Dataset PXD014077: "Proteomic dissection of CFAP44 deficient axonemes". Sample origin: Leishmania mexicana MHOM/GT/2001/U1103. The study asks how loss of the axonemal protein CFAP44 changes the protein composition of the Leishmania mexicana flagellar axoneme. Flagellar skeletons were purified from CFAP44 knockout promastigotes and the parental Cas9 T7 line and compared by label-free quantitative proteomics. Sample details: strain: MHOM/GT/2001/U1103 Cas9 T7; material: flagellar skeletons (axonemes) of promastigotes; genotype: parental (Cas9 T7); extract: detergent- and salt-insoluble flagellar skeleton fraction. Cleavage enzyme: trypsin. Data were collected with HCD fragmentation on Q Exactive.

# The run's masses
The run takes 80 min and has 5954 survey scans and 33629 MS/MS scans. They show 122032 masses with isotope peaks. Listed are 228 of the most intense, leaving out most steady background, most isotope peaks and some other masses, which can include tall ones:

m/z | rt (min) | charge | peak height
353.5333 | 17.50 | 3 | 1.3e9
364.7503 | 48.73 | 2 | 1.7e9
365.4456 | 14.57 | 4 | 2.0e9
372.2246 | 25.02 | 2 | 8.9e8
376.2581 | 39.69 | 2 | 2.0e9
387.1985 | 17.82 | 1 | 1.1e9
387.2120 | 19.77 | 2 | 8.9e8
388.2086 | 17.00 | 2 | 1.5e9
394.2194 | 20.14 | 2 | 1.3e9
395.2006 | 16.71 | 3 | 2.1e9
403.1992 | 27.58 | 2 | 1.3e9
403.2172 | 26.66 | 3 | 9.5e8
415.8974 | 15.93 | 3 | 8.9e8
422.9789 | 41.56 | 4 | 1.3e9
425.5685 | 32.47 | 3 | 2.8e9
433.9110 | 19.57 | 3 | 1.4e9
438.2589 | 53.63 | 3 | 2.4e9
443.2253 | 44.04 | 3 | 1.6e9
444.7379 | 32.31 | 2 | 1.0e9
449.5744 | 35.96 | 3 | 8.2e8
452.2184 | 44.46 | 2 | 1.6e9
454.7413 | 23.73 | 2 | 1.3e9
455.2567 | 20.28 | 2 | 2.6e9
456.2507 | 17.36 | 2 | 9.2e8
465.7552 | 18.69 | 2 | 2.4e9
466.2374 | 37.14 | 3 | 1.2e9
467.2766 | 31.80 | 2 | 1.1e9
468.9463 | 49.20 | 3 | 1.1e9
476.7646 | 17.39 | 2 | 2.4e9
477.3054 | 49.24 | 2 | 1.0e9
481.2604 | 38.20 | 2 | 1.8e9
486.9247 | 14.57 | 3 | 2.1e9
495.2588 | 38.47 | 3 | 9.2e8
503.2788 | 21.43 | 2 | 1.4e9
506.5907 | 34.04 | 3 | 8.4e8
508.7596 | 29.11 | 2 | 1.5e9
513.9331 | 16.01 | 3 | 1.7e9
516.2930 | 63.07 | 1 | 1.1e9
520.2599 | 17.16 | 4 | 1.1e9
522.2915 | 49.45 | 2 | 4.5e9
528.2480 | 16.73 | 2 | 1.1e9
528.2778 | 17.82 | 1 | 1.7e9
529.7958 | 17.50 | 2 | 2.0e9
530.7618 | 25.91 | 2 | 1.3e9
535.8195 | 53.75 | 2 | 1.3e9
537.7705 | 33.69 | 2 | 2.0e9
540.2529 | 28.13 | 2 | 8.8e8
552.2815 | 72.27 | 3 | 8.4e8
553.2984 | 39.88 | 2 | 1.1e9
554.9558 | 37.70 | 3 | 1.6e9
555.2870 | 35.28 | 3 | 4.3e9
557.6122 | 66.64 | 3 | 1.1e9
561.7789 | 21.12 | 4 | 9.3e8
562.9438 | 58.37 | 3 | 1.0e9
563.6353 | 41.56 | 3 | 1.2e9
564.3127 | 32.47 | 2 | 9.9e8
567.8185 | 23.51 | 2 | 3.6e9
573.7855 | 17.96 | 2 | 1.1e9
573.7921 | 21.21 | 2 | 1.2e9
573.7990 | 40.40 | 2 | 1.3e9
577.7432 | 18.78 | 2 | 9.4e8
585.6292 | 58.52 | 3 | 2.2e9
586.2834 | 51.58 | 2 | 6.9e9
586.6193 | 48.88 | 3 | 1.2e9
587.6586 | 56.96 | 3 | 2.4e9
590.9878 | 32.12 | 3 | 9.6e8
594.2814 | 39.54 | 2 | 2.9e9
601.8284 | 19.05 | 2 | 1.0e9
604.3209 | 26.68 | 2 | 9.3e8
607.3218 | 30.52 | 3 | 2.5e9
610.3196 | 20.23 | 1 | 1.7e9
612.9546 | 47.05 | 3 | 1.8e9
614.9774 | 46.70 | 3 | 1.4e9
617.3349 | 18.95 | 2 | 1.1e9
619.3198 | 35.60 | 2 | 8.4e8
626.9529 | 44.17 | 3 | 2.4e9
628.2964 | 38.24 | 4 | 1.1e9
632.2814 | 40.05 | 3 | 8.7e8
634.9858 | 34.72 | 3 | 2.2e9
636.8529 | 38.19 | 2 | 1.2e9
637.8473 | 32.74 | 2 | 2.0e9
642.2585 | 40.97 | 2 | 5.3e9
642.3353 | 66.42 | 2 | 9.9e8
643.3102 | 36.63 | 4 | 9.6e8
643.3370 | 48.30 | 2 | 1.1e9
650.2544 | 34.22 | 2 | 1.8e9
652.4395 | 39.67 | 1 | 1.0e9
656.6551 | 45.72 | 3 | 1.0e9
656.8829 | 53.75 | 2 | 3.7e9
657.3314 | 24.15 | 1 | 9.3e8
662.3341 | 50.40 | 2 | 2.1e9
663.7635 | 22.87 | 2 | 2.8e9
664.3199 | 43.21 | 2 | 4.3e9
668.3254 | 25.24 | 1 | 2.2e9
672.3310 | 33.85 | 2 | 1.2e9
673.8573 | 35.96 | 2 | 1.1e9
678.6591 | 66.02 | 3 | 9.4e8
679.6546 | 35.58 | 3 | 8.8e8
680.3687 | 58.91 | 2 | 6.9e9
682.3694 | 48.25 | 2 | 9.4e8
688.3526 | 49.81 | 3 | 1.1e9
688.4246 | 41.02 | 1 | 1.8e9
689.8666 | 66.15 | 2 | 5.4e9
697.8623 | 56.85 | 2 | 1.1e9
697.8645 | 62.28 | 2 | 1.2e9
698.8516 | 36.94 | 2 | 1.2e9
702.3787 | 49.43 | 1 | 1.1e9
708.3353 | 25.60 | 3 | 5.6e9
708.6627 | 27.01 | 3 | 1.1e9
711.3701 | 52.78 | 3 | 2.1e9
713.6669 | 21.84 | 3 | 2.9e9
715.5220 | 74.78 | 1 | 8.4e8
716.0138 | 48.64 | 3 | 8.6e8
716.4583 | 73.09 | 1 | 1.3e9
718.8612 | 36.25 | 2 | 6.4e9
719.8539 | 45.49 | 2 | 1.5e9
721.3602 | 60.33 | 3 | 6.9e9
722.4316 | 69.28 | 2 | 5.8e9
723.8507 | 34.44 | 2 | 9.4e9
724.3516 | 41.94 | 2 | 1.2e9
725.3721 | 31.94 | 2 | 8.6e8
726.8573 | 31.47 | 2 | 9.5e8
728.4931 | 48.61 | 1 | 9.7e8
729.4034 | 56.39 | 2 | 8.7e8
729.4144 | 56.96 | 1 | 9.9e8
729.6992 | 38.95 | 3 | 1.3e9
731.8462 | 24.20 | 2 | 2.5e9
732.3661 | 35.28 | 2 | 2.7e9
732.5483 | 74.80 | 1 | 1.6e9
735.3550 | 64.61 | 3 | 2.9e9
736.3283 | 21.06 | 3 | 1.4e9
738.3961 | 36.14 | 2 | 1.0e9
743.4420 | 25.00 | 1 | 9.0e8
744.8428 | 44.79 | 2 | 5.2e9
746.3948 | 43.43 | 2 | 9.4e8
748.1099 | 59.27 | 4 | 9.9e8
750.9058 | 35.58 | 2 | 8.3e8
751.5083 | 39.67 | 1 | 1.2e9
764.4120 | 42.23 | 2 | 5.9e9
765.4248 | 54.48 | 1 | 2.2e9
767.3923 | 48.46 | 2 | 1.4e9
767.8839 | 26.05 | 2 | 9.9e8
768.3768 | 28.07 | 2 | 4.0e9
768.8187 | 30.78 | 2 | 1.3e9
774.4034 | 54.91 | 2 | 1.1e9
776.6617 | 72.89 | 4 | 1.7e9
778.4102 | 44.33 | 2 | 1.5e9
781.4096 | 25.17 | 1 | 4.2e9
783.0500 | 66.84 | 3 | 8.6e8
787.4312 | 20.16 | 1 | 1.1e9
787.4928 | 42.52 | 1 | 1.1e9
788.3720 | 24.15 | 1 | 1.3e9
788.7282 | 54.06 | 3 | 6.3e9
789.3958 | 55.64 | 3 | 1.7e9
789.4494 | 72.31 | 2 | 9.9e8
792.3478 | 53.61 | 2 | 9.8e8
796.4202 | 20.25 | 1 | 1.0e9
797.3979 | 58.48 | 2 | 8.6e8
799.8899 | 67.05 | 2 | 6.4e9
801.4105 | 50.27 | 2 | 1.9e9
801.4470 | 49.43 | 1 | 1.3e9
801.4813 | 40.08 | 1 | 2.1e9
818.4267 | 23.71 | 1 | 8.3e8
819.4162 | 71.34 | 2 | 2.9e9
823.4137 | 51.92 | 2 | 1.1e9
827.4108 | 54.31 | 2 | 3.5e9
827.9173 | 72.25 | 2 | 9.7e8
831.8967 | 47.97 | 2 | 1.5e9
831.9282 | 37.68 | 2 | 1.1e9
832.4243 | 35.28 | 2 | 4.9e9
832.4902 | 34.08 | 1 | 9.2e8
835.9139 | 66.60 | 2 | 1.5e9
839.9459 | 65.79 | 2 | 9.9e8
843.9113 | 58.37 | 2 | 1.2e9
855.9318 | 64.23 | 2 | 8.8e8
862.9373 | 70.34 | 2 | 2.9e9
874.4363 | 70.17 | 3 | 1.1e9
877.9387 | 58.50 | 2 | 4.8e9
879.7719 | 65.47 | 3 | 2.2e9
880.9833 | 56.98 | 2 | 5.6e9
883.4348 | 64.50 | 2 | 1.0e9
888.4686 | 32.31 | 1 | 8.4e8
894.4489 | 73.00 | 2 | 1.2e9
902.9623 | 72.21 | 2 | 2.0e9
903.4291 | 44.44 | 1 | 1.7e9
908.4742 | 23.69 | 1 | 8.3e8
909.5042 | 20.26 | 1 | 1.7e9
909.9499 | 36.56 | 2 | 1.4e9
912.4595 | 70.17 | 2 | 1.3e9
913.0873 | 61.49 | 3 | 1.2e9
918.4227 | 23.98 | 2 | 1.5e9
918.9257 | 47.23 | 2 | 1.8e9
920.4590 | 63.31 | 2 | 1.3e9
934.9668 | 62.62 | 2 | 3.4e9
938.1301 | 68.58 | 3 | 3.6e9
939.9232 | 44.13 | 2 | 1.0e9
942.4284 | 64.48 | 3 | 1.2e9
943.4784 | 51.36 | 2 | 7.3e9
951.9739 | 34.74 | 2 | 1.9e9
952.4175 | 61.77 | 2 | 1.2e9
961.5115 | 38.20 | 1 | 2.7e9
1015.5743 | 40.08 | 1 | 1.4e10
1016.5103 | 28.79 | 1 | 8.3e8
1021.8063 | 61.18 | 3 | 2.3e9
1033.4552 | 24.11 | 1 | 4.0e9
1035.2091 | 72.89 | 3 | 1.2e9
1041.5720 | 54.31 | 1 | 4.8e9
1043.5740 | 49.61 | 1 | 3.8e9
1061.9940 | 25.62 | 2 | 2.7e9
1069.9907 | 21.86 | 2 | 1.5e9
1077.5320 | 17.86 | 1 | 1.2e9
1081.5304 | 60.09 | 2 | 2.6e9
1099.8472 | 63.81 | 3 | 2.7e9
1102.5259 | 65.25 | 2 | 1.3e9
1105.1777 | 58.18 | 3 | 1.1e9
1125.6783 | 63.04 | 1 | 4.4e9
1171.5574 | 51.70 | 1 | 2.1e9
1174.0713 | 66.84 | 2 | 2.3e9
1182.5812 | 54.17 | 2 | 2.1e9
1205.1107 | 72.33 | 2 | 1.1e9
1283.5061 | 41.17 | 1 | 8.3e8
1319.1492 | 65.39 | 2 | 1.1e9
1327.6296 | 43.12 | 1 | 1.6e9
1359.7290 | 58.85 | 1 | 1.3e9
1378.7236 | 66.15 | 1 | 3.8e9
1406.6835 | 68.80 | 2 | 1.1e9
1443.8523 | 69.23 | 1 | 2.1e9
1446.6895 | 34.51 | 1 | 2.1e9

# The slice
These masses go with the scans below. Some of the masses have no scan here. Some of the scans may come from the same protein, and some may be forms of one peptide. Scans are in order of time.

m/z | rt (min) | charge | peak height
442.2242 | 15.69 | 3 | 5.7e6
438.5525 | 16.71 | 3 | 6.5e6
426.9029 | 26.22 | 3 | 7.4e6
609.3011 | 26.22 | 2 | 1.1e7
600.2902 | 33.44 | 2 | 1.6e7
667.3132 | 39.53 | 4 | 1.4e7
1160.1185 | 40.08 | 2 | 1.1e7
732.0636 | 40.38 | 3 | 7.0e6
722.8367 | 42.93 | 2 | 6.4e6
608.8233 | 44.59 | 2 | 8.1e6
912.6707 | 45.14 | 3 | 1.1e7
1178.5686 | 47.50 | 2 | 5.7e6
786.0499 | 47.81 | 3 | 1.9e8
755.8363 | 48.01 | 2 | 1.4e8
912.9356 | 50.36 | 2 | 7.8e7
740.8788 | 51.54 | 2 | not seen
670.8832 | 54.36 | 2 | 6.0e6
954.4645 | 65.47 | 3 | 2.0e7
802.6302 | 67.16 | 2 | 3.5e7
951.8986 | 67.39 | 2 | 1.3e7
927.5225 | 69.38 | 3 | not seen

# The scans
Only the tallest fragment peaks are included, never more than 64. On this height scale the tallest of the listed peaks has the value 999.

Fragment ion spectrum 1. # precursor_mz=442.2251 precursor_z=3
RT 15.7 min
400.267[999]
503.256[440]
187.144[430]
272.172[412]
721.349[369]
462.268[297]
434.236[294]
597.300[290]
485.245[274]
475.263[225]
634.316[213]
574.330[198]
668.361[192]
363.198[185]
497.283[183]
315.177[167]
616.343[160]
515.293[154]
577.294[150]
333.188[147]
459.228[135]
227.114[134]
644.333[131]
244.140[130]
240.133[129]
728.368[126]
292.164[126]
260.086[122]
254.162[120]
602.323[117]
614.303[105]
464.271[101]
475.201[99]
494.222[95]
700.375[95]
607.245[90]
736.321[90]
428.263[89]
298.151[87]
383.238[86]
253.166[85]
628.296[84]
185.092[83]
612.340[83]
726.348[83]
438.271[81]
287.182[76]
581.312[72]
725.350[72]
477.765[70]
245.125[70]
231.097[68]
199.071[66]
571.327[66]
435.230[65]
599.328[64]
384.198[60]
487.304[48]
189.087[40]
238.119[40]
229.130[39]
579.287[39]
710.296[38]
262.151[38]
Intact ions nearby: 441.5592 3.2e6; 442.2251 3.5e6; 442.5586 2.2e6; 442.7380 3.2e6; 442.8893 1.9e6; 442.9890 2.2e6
Proposed peptide: LRNNTEYTSAR
How sure: strong
Identified fragments:
y2-NH3	229.130
b2-NH3	253.166
y3-H2O	315.177
y3	333.188
y4	434.236
a5	571.327
y5-H2O	579.287
b5-H2O	581.312
y5	597.300
b5	599.328
a6	700.375
y6	726.348
b6	728.368

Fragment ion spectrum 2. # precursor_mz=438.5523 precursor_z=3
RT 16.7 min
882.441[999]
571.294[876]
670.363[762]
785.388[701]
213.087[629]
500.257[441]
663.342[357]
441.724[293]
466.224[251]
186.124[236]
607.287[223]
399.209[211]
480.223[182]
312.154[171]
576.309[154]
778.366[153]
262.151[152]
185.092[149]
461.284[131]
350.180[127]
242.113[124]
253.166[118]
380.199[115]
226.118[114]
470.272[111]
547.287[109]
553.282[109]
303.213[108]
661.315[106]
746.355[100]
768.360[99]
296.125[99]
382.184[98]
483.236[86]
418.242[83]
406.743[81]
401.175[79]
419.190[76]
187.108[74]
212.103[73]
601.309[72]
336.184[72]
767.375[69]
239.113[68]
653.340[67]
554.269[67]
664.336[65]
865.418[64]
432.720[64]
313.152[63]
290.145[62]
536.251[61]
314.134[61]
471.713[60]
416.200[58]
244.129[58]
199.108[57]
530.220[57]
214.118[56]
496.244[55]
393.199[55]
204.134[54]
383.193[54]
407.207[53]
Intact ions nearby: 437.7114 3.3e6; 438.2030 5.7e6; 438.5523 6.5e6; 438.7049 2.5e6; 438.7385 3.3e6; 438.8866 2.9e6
Proposed peptide: not identified

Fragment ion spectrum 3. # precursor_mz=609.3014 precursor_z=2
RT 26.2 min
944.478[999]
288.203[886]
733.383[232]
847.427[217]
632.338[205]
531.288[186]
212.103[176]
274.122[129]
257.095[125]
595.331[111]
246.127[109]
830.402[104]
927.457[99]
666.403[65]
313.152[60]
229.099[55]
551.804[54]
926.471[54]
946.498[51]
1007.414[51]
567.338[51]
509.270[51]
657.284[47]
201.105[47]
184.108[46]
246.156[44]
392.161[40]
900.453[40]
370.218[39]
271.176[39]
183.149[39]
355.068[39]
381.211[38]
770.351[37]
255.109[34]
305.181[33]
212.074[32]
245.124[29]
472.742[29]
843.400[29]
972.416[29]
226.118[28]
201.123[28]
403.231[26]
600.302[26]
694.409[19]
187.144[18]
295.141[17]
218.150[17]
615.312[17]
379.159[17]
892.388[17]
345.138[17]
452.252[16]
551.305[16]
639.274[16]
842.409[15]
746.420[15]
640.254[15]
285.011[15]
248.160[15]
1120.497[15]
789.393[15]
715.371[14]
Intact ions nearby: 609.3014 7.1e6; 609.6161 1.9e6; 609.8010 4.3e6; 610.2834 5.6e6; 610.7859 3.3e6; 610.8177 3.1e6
Proposed peptide: LC(cam)PNTTGADLR
How sure: very strong
Identified fragments:
int PN-CO	184.108
int PN	212.103
a2	246.127
y2-NH3	271.176
b2	274.122
y2	288.203
int PNT-H2O	295.141
int PNT	313.152
int TGAD	345.138
y3	403.231
y9^2	472.742
y5	531.288
y6-NH3	615.312
y6	632.338
y7-H2O	715.371
y7	733.383
y8-NH3	830.402
y8	847.427
y9-H2O	926.471
y9-NH3	927.457
y9	944.478

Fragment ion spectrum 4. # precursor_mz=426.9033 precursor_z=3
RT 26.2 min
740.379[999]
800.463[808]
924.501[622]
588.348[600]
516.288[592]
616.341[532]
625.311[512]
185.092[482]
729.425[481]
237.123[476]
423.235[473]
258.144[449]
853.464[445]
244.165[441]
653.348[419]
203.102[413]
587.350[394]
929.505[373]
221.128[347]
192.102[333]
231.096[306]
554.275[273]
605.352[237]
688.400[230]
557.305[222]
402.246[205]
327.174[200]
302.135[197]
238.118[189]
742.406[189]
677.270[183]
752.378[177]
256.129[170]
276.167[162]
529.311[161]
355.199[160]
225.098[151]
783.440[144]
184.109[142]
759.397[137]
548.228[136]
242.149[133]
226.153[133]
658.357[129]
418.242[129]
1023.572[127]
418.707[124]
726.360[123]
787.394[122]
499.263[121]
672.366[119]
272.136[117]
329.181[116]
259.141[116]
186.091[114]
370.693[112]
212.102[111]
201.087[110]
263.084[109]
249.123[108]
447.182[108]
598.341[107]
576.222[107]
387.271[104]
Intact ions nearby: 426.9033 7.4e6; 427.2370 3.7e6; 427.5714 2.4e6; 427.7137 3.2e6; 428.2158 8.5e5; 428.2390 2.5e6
Proposed peptide: PSAVALSHNLNR
How sure: strong
Identified fragments:
b2	185.092
b3-H2O	238.118
int AVA	242.149
b3	256.129
int SAV	258.144
y2-NH3	272.136
y5^2	327.174
int SAVA	329.181
b4	355.199
y6^2	370.693
y3	402.246
y4-NH3	499.263
y4	516.288
y5	653.348
y6	740.379
y7	853.464
y8	924.501
y9	1023.572
Apparently also in the isolation window: FTTEALSREPK (3+, m/z 426.89): y2 244.165, b2 249.123, y4 529.311, y5 616.341, y6 729.425, y7 800.463, y8 929.505

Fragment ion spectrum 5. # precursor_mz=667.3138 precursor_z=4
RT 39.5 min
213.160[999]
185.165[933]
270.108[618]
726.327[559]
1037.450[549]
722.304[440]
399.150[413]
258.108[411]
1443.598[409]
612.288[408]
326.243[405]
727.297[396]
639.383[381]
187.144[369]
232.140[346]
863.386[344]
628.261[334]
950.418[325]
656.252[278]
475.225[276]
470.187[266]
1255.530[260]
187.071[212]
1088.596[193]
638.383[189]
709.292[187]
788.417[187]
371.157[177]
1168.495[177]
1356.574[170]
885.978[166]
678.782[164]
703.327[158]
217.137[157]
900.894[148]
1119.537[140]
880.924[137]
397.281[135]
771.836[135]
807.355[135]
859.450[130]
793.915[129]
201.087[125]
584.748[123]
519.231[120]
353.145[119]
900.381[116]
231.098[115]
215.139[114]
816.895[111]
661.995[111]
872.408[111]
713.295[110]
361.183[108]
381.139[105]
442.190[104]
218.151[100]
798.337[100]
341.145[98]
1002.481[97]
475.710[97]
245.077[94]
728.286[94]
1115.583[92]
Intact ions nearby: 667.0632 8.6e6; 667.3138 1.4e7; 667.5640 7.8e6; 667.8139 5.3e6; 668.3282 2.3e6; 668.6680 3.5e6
Proposed peptide: no reliable match

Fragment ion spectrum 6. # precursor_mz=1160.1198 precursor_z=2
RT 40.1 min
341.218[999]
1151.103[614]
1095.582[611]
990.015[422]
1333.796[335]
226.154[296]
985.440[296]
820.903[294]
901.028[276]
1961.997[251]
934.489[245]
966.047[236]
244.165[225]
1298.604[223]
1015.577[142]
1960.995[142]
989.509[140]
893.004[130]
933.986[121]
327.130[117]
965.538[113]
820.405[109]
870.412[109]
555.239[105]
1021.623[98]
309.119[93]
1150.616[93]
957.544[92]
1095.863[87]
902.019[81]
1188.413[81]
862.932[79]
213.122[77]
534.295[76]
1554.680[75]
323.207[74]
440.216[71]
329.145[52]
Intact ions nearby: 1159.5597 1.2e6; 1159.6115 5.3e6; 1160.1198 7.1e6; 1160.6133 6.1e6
Proposed peptide: unidentified

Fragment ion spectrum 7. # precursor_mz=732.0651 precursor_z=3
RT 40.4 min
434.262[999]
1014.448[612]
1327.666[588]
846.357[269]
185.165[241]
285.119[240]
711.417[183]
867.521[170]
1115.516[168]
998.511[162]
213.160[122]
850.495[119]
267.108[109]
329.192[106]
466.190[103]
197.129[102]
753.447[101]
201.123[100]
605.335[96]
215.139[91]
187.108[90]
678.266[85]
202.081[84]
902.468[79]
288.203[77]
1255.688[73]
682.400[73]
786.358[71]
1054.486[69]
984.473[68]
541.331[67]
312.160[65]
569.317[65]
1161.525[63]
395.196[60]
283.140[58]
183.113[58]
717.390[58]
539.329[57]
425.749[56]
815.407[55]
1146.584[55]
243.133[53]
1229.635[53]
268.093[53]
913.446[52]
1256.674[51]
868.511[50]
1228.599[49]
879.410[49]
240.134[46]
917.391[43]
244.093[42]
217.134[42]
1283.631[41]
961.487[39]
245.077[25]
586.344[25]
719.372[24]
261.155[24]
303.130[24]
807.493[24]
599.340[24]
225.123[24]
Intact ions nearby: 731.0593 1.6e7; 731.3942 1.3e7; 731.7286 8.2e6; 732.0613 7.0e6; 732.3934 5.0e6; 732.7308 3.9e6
Proposed peptide: VIMATNRPDTLDPALTRPGR
How sure: strong
Identified fragments:
a2	185.165
int TL-H2O	197.129
b2	213.160
int TL	215.139
y3	329.192
y8-NH3^2	425.749
y8^2	434.262
int PALTR	539.329
y5-NH3	569.317
y5	586.344
y6-NH3	682.400
y7-NH3	753.447
y8-NH3	850.495
y8	867.521
b9	998.511
b12	1327.666
Apparently also in the isolation window: NSTFPAPAPDMC(cam)R (2+, m/z 732.32): b2 202.081, b3 303.130, y3 466.190, y5 678.266, y7 846.357, y9 1014.448, y10 1161.525

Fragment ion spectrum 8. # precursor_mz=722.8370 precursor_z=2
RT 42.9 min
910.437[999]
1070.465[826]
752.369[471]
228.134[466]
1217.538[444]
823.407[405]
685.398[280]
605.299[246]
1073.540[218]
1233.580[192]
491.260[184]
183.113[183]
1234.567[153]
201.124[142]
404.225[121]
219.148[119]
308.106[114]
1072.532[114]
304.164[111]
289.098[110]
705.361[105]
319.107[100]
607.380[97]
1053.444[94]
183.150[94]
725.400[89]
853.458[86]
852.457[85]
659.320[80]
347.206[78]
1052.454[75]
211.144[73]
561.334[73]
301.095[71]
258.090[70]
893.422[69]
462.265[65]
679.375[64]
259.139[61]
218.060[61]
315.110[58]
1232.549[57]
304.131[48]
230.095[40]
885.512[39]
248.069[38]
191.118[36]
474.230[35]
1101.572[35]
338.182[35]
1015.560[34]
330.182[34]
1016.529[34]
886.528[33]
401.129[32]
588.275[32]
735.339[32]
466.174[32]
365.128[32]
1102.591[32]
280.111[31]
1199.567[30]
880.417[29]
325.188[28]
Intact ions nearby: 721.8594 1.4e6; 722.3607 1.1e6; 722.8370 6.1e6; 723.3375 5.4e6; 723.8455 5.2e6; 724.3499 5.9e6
Proposed peptide: GAVFC(cam)SAFNSGATR
How sure: very strong
Identified fragments:
b3	228.134
int C(cam)S	248.069
y2-NH3	259.139
int FC(cam)-CO	280.111
int C(cam)SA-H2O	301.095
int FC(cam)	308.106
int C(cam)SA	319.107
y3	347.206
y4	404.225
int FC(cam)SA	466.174
y5-NH3	474.230
y5	491.260
y6-NH3	588.275
y6	605.299
y7-NH3	735.339
y7	752.369
y8	823.407
y9	910.437
y10-H2O	1052.454
y10-NH3	1053.444
y10	1070.465
y11	1217.538

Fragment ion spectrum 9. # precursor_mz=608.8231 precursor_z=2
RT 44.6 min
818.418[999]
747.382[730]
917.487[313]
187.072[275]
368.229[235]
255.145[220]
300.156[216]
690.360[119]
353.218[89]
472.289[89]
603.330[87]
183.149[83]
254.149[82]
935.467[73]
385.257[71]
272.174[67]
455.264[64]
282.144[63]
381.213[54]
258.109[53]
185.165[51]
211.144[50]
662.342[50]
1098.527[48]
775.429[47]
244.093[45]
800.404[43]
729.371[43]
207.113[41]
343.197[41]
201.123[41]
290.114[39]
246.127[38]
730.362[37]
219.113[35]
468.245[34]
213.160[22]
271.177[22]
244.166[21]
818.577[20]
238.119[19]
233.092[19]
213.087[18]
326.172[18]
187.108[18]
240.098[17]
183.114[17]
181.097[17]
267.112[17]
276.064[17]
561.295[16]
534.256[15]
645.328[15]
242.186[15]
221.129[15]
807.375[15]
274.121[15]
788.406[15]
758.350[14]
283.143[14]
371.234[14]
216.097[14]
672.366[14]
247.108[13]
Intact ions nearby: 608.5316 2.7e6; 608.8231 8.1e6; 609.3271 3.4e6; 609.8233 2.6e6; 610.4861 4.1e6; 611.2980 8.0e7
Proposed peptide: EGLVAGSMSPIR
How sure: very strong
Identified fragments:
int PI-CO	183.149
int LV-CO	185.165
b2	187.072
int PI	211.144
int LV	213.160
int AGS	216.097
y2-NH3	271.177
b3-H2O	282.144
b3	300.156
y3-NH3	368.229
b4-H2O	381.213
y3	385.257
y4-NH3	455.264
y4	472.289
y5	603.330
y6	690.360
y7-H2O	729.371
y7-NH3	730.362
y7	747.382
y8-H2O	800.404
y8	818.418
y9	917.487

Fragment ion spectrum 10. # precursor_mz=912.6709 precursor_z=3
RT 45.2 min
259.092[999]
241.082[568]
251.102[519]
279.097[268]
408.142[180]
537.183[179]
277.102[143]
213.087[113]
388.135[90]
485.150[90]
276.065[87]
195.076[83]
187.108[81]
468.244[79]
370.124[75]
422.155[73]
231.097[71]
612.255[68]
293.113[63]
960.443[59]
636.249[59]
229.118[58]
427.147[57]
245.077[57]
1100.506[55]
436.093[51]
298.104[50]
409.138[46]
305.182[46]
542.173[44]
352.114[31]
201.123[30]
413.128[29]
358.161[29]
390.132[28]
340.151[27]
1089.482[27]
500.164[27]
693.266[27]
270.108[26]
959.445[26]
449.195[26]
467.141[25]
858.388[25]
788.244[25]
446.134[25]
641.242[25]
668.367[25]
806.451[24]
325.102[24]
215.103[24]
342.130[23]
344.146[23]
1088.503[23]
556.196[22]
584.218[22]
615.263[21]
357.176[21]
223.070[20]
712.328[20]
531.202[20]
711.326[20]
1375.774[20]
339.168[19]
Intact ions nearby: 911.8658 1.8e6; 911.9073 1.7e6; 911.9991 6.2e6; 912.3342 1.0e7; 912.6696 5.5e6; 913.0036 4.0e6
Proposed peptide: unidentified

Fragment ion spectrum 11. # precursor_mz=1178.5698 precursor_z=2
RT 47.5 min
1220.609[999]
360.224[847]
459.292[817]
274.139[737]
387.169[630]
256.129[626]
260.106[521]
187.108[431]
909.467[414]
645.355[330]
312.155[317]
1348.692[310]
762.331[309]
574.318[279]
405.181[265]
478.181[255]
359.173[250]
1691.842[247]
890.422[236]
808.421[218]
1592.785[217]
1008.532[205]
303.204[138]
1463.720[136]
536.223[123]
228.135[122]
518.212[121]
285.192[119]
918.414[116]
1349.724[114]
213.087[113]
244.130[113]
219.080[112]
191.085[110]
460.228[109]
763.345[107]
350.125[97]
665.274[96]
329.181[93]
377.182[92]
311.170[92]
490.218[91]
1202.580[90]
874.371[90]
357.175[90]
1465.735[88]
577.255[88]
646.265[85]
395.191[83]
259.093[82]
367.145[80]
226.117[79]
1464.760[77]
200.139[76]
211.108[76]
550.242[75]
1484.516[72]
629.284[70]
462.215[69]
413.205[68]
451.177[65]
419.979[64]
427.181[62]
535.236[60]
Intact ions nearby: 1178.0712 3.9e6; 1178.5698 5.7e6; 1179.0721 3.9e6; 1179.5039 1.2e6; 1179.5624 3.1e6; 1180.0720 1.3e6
Proposed peptide: SVSMMQVEDKPDVTYADVGGVK selected as M+1
How sure: very strong
Identified fragments:
b2	187.108
int SM-CO	191.085
int QV-CO	200.139
int PD	213.087
int SM	219.080
int QV	228.135
int DK	244.130
b3-H2O	256.129
int MQ	260.106
b3	274.139
y3-H2O	285.192
y3	303.204
int PDV	312.155
int QVE	357.175
int MQV	359.173
y4	360.224
a4	377.182
b4-H2O	387.169
b4	405.181
int PDVT	413.205
y5	459.292
int SMMQ	478.181
int MMQV	490.218
b5-H2O	518.212
b5	536.223
y6	574.318
y7	645.355
b6-H2O	646.265
b7	763.345
y8	808.421
b8-H2O	874.371
y9	909.467
y10	1008.532
y12	1220.609
y13	1348.692
y14	1463.720
y15	1592.785
y16	1691.842

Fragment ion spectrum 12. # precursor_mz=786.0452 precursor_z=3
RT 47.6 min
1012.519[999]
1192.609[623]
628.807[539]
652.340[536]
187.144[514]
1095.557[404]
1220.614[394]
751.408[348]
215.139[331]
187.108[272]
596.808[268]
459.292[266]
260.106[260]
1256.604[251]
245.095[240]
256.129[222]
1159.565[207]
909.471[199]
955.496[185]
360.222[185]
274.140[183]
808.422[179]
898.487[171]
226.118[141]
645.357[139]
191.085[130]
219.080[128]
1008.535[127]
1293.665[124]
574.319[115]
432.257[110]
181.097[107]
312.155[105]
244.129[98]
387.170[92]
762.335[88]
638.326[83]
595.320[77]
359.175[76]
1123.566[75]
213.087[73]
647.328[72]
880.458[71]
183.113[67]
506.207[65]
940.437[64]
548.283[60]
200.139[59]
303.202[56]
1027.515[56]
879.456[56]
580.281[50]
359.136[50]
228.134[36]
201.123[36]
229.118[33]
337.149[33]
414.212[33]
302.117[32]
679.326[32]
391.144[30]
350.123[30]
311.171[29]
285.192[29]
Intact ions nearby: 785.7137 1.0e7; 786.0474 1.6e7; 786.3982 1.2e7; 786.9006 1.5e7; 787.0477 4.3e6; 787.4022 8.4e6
Proposed peptide: SVSMMQVEDKPDVTYADVGGVK selected as M+1
How sure: very strong
Identified fragments:
b2	187.108
b3-H2O	256.129
b3	274.140
y3-H2O	285.192
y3	303.202
int PDV	312.155
int SMM	350.123
int MQV	359.175
y4	360.222
b4-H2O	387.170
int MMQ	391.144
y5	459.292
y6	574.319
y7	645.357
y8	808.422
y9	909.471
y10	1008.535
y11	1123.566
y12	1220.614

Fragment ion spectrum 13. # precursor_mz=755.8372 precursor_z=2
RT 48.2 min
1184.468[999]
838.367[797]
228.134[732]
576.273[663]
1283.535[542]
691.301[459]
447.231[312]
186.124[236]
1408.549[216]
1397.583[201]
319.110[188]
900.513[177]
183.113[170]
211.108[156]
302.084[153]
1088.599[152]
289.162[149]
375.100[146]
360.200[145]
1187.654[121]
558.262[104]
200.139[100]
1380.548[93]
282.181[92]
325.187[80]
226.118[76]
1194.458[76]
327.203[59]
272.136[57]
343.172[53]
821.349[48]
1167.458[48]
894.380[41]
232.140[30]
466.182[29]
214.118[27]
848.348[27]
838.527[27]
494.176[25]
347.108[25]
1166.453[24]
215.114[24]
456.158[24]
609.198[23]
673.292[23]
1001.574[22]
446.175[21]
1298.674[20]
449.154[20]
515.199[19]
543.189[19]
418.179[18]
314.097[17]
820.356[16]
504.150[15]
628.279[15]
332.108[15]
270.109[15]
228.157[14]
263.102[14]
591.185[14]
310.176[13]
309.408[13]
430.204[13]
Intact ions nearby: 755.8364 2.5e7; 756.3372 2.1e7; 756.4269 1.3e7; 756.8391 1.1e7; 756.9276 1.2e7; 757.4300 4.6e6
Proposed peptide: not identified

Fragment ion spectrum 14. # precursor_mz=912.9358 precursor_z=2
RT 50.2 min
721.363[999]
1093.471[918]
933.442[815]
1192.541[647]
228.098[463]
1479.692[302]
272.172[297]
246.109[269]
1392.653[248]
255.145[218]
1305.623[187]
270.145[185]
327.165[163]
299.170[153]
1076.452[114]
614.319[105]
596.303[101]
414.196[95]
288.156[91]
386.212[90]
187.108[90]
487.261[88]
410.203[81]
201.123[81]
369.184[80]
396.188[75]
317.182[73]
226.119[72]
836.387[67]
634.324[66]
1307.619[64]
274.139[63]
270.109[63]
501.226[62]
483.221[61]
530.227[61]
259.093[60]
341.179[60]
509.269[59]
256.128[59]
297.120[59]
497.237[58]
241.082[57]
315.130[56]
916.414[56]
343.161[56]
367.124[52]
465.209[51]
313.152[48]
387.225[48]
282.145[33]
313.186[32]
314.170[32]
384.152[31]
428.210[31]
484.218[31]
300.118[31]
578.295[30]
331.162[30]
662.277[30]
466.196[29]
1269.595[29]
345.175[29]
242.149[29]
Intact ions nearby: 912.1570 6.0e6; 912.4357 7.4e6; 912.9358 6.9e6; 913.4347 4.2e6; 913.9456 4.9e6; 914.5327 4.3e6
Proposed peptide: none found
Several fragments fit a peptide of similar m/z: TGSVSSLVC(cam)PDSFTNPR (2+, m/z 912.43): b3 246.109, y2 272.172, b4 345.175, y3 386.212, y4 487.261, y6 721.363, y7 836.387, y8 933.442, y9 1093.471, y10 1192.541, y11 1305.623, y12 1392.653, y13 1479.692

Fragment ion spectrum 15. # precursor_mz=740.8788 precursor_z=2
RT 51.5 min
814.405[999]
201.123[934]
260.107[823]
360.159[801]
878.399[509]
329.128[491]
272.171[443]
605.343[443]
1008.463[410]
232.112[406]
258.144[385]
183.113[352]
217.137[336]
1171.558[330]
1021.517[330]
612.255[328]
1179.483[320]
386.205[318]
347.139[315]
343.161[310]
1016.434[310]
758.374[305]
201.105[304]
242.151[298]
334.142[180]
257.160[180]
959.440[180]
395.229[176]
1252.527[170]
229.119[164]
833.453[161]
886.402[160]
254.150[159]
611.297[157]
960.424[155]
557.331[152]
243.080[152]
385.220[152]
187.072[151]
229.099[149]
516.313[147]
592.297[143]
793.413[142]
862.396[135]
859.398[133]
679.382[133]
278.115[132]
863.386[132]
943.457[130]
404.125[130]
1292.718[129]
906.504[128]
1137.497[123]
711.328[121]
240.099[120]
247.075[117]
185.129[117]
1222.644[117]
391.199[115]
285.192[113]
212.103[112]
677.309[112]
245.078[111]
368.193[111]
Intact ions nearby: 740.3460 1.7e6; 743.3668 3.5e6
Proposed peptide: MQSIDLNYLQQK
How sure: very strong
Identified fragments:
a2	232.112
b2-NH3	243.080
y2-H2O	257.160
y2-NH3	258.144
b2	260.107
b3-H2O	329.128
int DLN	343.161
b3	347.139
y3-H2O	385.220
y3-NH3	386.205
int LNY	391.199
y4	516.313
y5	679.382
y6	793.413
y7	906.504
y8	1021.517

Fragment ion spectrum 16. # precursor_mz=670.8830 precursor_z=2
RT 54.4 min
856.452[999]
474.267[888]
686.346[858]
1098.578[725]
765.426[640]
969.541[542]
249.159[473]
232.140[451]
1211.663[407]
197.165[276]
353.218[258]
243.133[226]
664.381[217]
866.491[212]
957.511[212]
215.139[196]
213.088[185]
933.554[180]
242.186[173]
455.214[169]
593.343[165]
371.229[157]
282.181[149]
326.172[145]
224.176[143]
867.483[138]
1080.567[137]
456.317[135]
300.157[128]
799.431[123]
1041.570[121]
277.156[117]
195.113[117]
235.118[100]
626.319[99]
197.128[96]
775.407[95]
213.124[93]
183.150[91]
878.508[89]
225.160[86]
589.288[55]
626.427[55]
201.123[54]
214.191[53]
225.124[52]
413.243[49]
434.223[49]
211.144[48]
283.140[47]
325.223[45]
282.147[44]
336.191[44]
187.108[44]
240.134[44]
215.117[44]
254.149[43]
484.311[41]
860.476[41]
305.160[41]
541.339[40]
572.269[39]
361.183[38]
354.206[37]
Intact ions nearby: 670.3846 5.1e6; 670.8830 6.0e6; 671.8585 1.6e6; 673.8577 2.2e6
Proposed peptide: KLEIGLPDLEGR selected as M+1
How sure: very strong
Identified fragments:
int LP-CO	183.150
int LP	211.144
int PD	213.088
a2	214.191
int LE-CO	215.139
b2-H2O	224.176
int LE-H2O	225.124
b2-NH3	225.160
y2	232.140
b2	242.186
int LE	243.133
int EIG-H2O	282.147
int EIG	300.157
int LPD	326.172
b3-H2O	353.218
b3-NH3	354.206
y3	361.183
b3	371.229
int PDLE	455.214
a4	456.317
y4	474.267
b4	484.311
b5	541.339
y5-NH3	572.269
y5	589.288
y6	686.346
y7	799.431
y8	856.452
b8	866.491
y9	969.541
y10-H2O	1080.567
y10	1098.578
y11	1211.663

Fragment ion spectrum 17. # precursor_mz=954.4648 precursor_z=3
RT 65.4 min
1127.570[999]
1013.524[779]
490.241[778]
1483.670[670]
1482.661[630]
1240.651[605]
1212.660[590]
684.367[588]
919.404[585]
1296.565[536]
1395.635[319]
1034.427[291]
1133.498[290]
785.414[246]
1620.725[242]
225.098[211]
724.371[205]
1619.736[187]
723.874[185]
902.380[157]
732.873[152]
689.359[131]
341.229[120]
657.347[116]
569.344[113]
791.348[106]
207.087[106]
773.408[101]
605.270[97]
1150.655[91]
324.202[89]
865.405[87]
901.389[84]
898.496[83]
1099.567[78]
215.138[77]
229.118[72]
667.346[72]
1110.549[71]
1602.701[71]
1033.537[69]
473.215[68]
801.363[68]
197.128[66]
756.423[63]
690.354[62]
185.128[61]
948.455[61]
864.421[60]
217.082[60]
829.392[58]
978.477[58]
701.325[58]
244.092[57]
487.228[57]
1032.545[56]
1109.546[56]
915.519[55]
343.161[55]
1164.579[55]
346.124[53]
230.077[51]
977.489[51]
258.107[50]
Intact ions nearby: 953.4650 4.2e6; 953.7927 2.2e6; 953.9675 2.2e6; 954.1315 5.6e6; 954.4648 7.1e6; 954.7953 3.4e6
Proposed peptide: no confident match

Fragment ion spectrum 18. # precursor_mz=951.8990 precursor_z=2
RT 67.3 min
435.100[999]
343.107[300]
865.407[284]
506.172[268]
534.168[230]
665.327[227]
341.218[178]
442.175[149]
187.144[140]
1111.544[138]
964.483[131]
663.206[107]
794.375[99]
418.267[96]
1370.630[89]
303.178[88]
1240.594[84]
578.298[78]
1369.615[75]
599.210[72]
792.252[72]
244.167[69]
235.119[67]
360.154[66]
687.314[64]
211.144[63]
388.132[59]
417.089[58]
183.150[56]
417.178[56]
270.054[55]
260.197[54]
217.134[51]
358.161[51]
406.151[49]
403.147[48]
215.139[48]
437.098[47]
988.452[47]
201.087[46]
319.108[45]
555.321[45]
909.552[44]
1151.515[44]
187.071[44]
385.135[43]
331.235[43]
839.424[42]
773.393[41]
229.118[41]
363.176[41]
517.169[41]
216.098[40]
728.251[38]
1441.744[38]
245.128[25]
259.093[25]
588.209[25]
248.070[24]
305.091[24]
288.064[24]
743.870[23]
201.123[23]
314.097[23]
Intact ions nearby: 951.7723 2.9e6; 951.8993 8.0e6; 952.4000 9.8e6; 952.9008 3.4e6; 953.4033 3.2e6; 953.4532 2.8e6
Proposed peptide: not identified

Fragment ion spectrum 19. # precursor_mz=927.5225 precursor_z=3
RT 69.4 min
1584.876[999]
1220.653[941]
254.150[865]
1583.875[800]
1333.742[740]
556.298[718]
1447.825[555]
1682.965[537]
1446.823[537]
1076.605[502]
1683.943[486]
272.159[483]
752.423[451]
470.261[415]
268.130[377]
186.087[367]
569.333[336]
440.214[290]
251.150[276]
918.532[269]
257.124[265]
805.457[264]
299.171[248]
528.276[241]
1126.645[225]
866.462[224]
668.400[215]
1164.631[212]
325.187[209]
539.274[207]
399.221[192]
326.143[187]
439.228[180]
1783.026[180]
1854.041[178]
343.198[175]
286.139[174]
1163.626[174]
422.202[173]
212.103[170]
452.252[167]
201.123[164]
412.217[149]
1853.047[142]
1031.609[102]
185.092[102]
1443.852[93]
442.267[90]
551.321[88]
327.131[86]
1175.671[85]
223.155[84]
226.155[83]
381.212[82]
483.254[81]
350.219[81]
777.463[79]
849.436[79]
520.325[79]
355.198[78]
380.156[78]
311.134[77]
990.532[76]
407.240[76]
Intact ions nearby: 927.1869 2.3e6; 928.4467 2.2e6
Proposed peptide: no confident match

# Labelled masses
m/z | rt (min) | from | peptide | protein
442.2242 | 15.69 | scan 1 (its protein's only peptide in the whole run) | LRNNTEYTSAR | Cation transporter (E9AZ30) (rests on one peptide)
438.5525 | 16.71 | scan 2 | no label | -
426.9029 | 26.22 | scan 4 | PSAVALSHNLNR | -
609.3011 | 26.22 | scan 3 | LC(cam)PNTTGADLR | Proteasome regulatory ATPase subunit 1 (E9AVN9)
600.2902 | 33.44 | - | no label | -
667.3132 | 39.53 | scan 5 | no label | -
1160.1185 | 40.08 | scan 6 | no label | -
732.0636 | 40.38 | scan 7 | VIMATNRPDTLDPALTRPGR | Proteasome regulatory ATPase subunit 1 (E9AVN9)
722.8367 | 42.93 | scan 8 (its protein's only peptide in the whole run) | GAVFC(cam)SAFNSGATR | Serine-threonine kinase receptor-associated protein (E9AZ28) (rests on one peptide)
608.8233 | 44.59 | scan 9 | EGLVAGSMSPIR | Calcium channel protein (E9B4L6)
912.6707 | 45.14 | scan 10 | no label | -
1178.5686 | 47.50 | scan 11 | SVSMMQVEDKPDVTYADVGGVK selected as M+1 | Proteasome regulatory ATPase subunit 1 (E9AVN9)
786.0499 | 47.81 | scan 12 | SVSMMQVEDKPDVTYADVGGVK selected as M+1 | Proteasome regulatory ATPase subunit 1 (E9AVN9)
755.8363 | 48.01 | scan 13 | no label | -
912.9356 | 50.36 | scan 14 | no label | -
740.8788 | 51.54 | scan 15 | MQSIDLNYLQQK | Uncharacterized protein (E9ANN8)
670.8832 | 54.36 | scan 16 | KLEIGLPDLEGR selected as M+1 | Proteasome regulatory ATPase subunit 1 (E9AVN9)
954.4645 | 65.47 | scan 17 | no label | -
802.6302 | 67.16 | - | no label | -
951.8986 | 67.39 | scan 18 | no label | -
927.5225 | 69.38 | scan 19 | no label | -

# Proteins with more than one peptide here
- Scans 3, 7, 11, 12 and 16: 4 peptides of Proteasome regulatory ATPase subunit 1 (LMXM_22_0570, E9AVN9). These scans cover residues 166-187, 321-340, 344-355 and 380-390 of its 437 residues.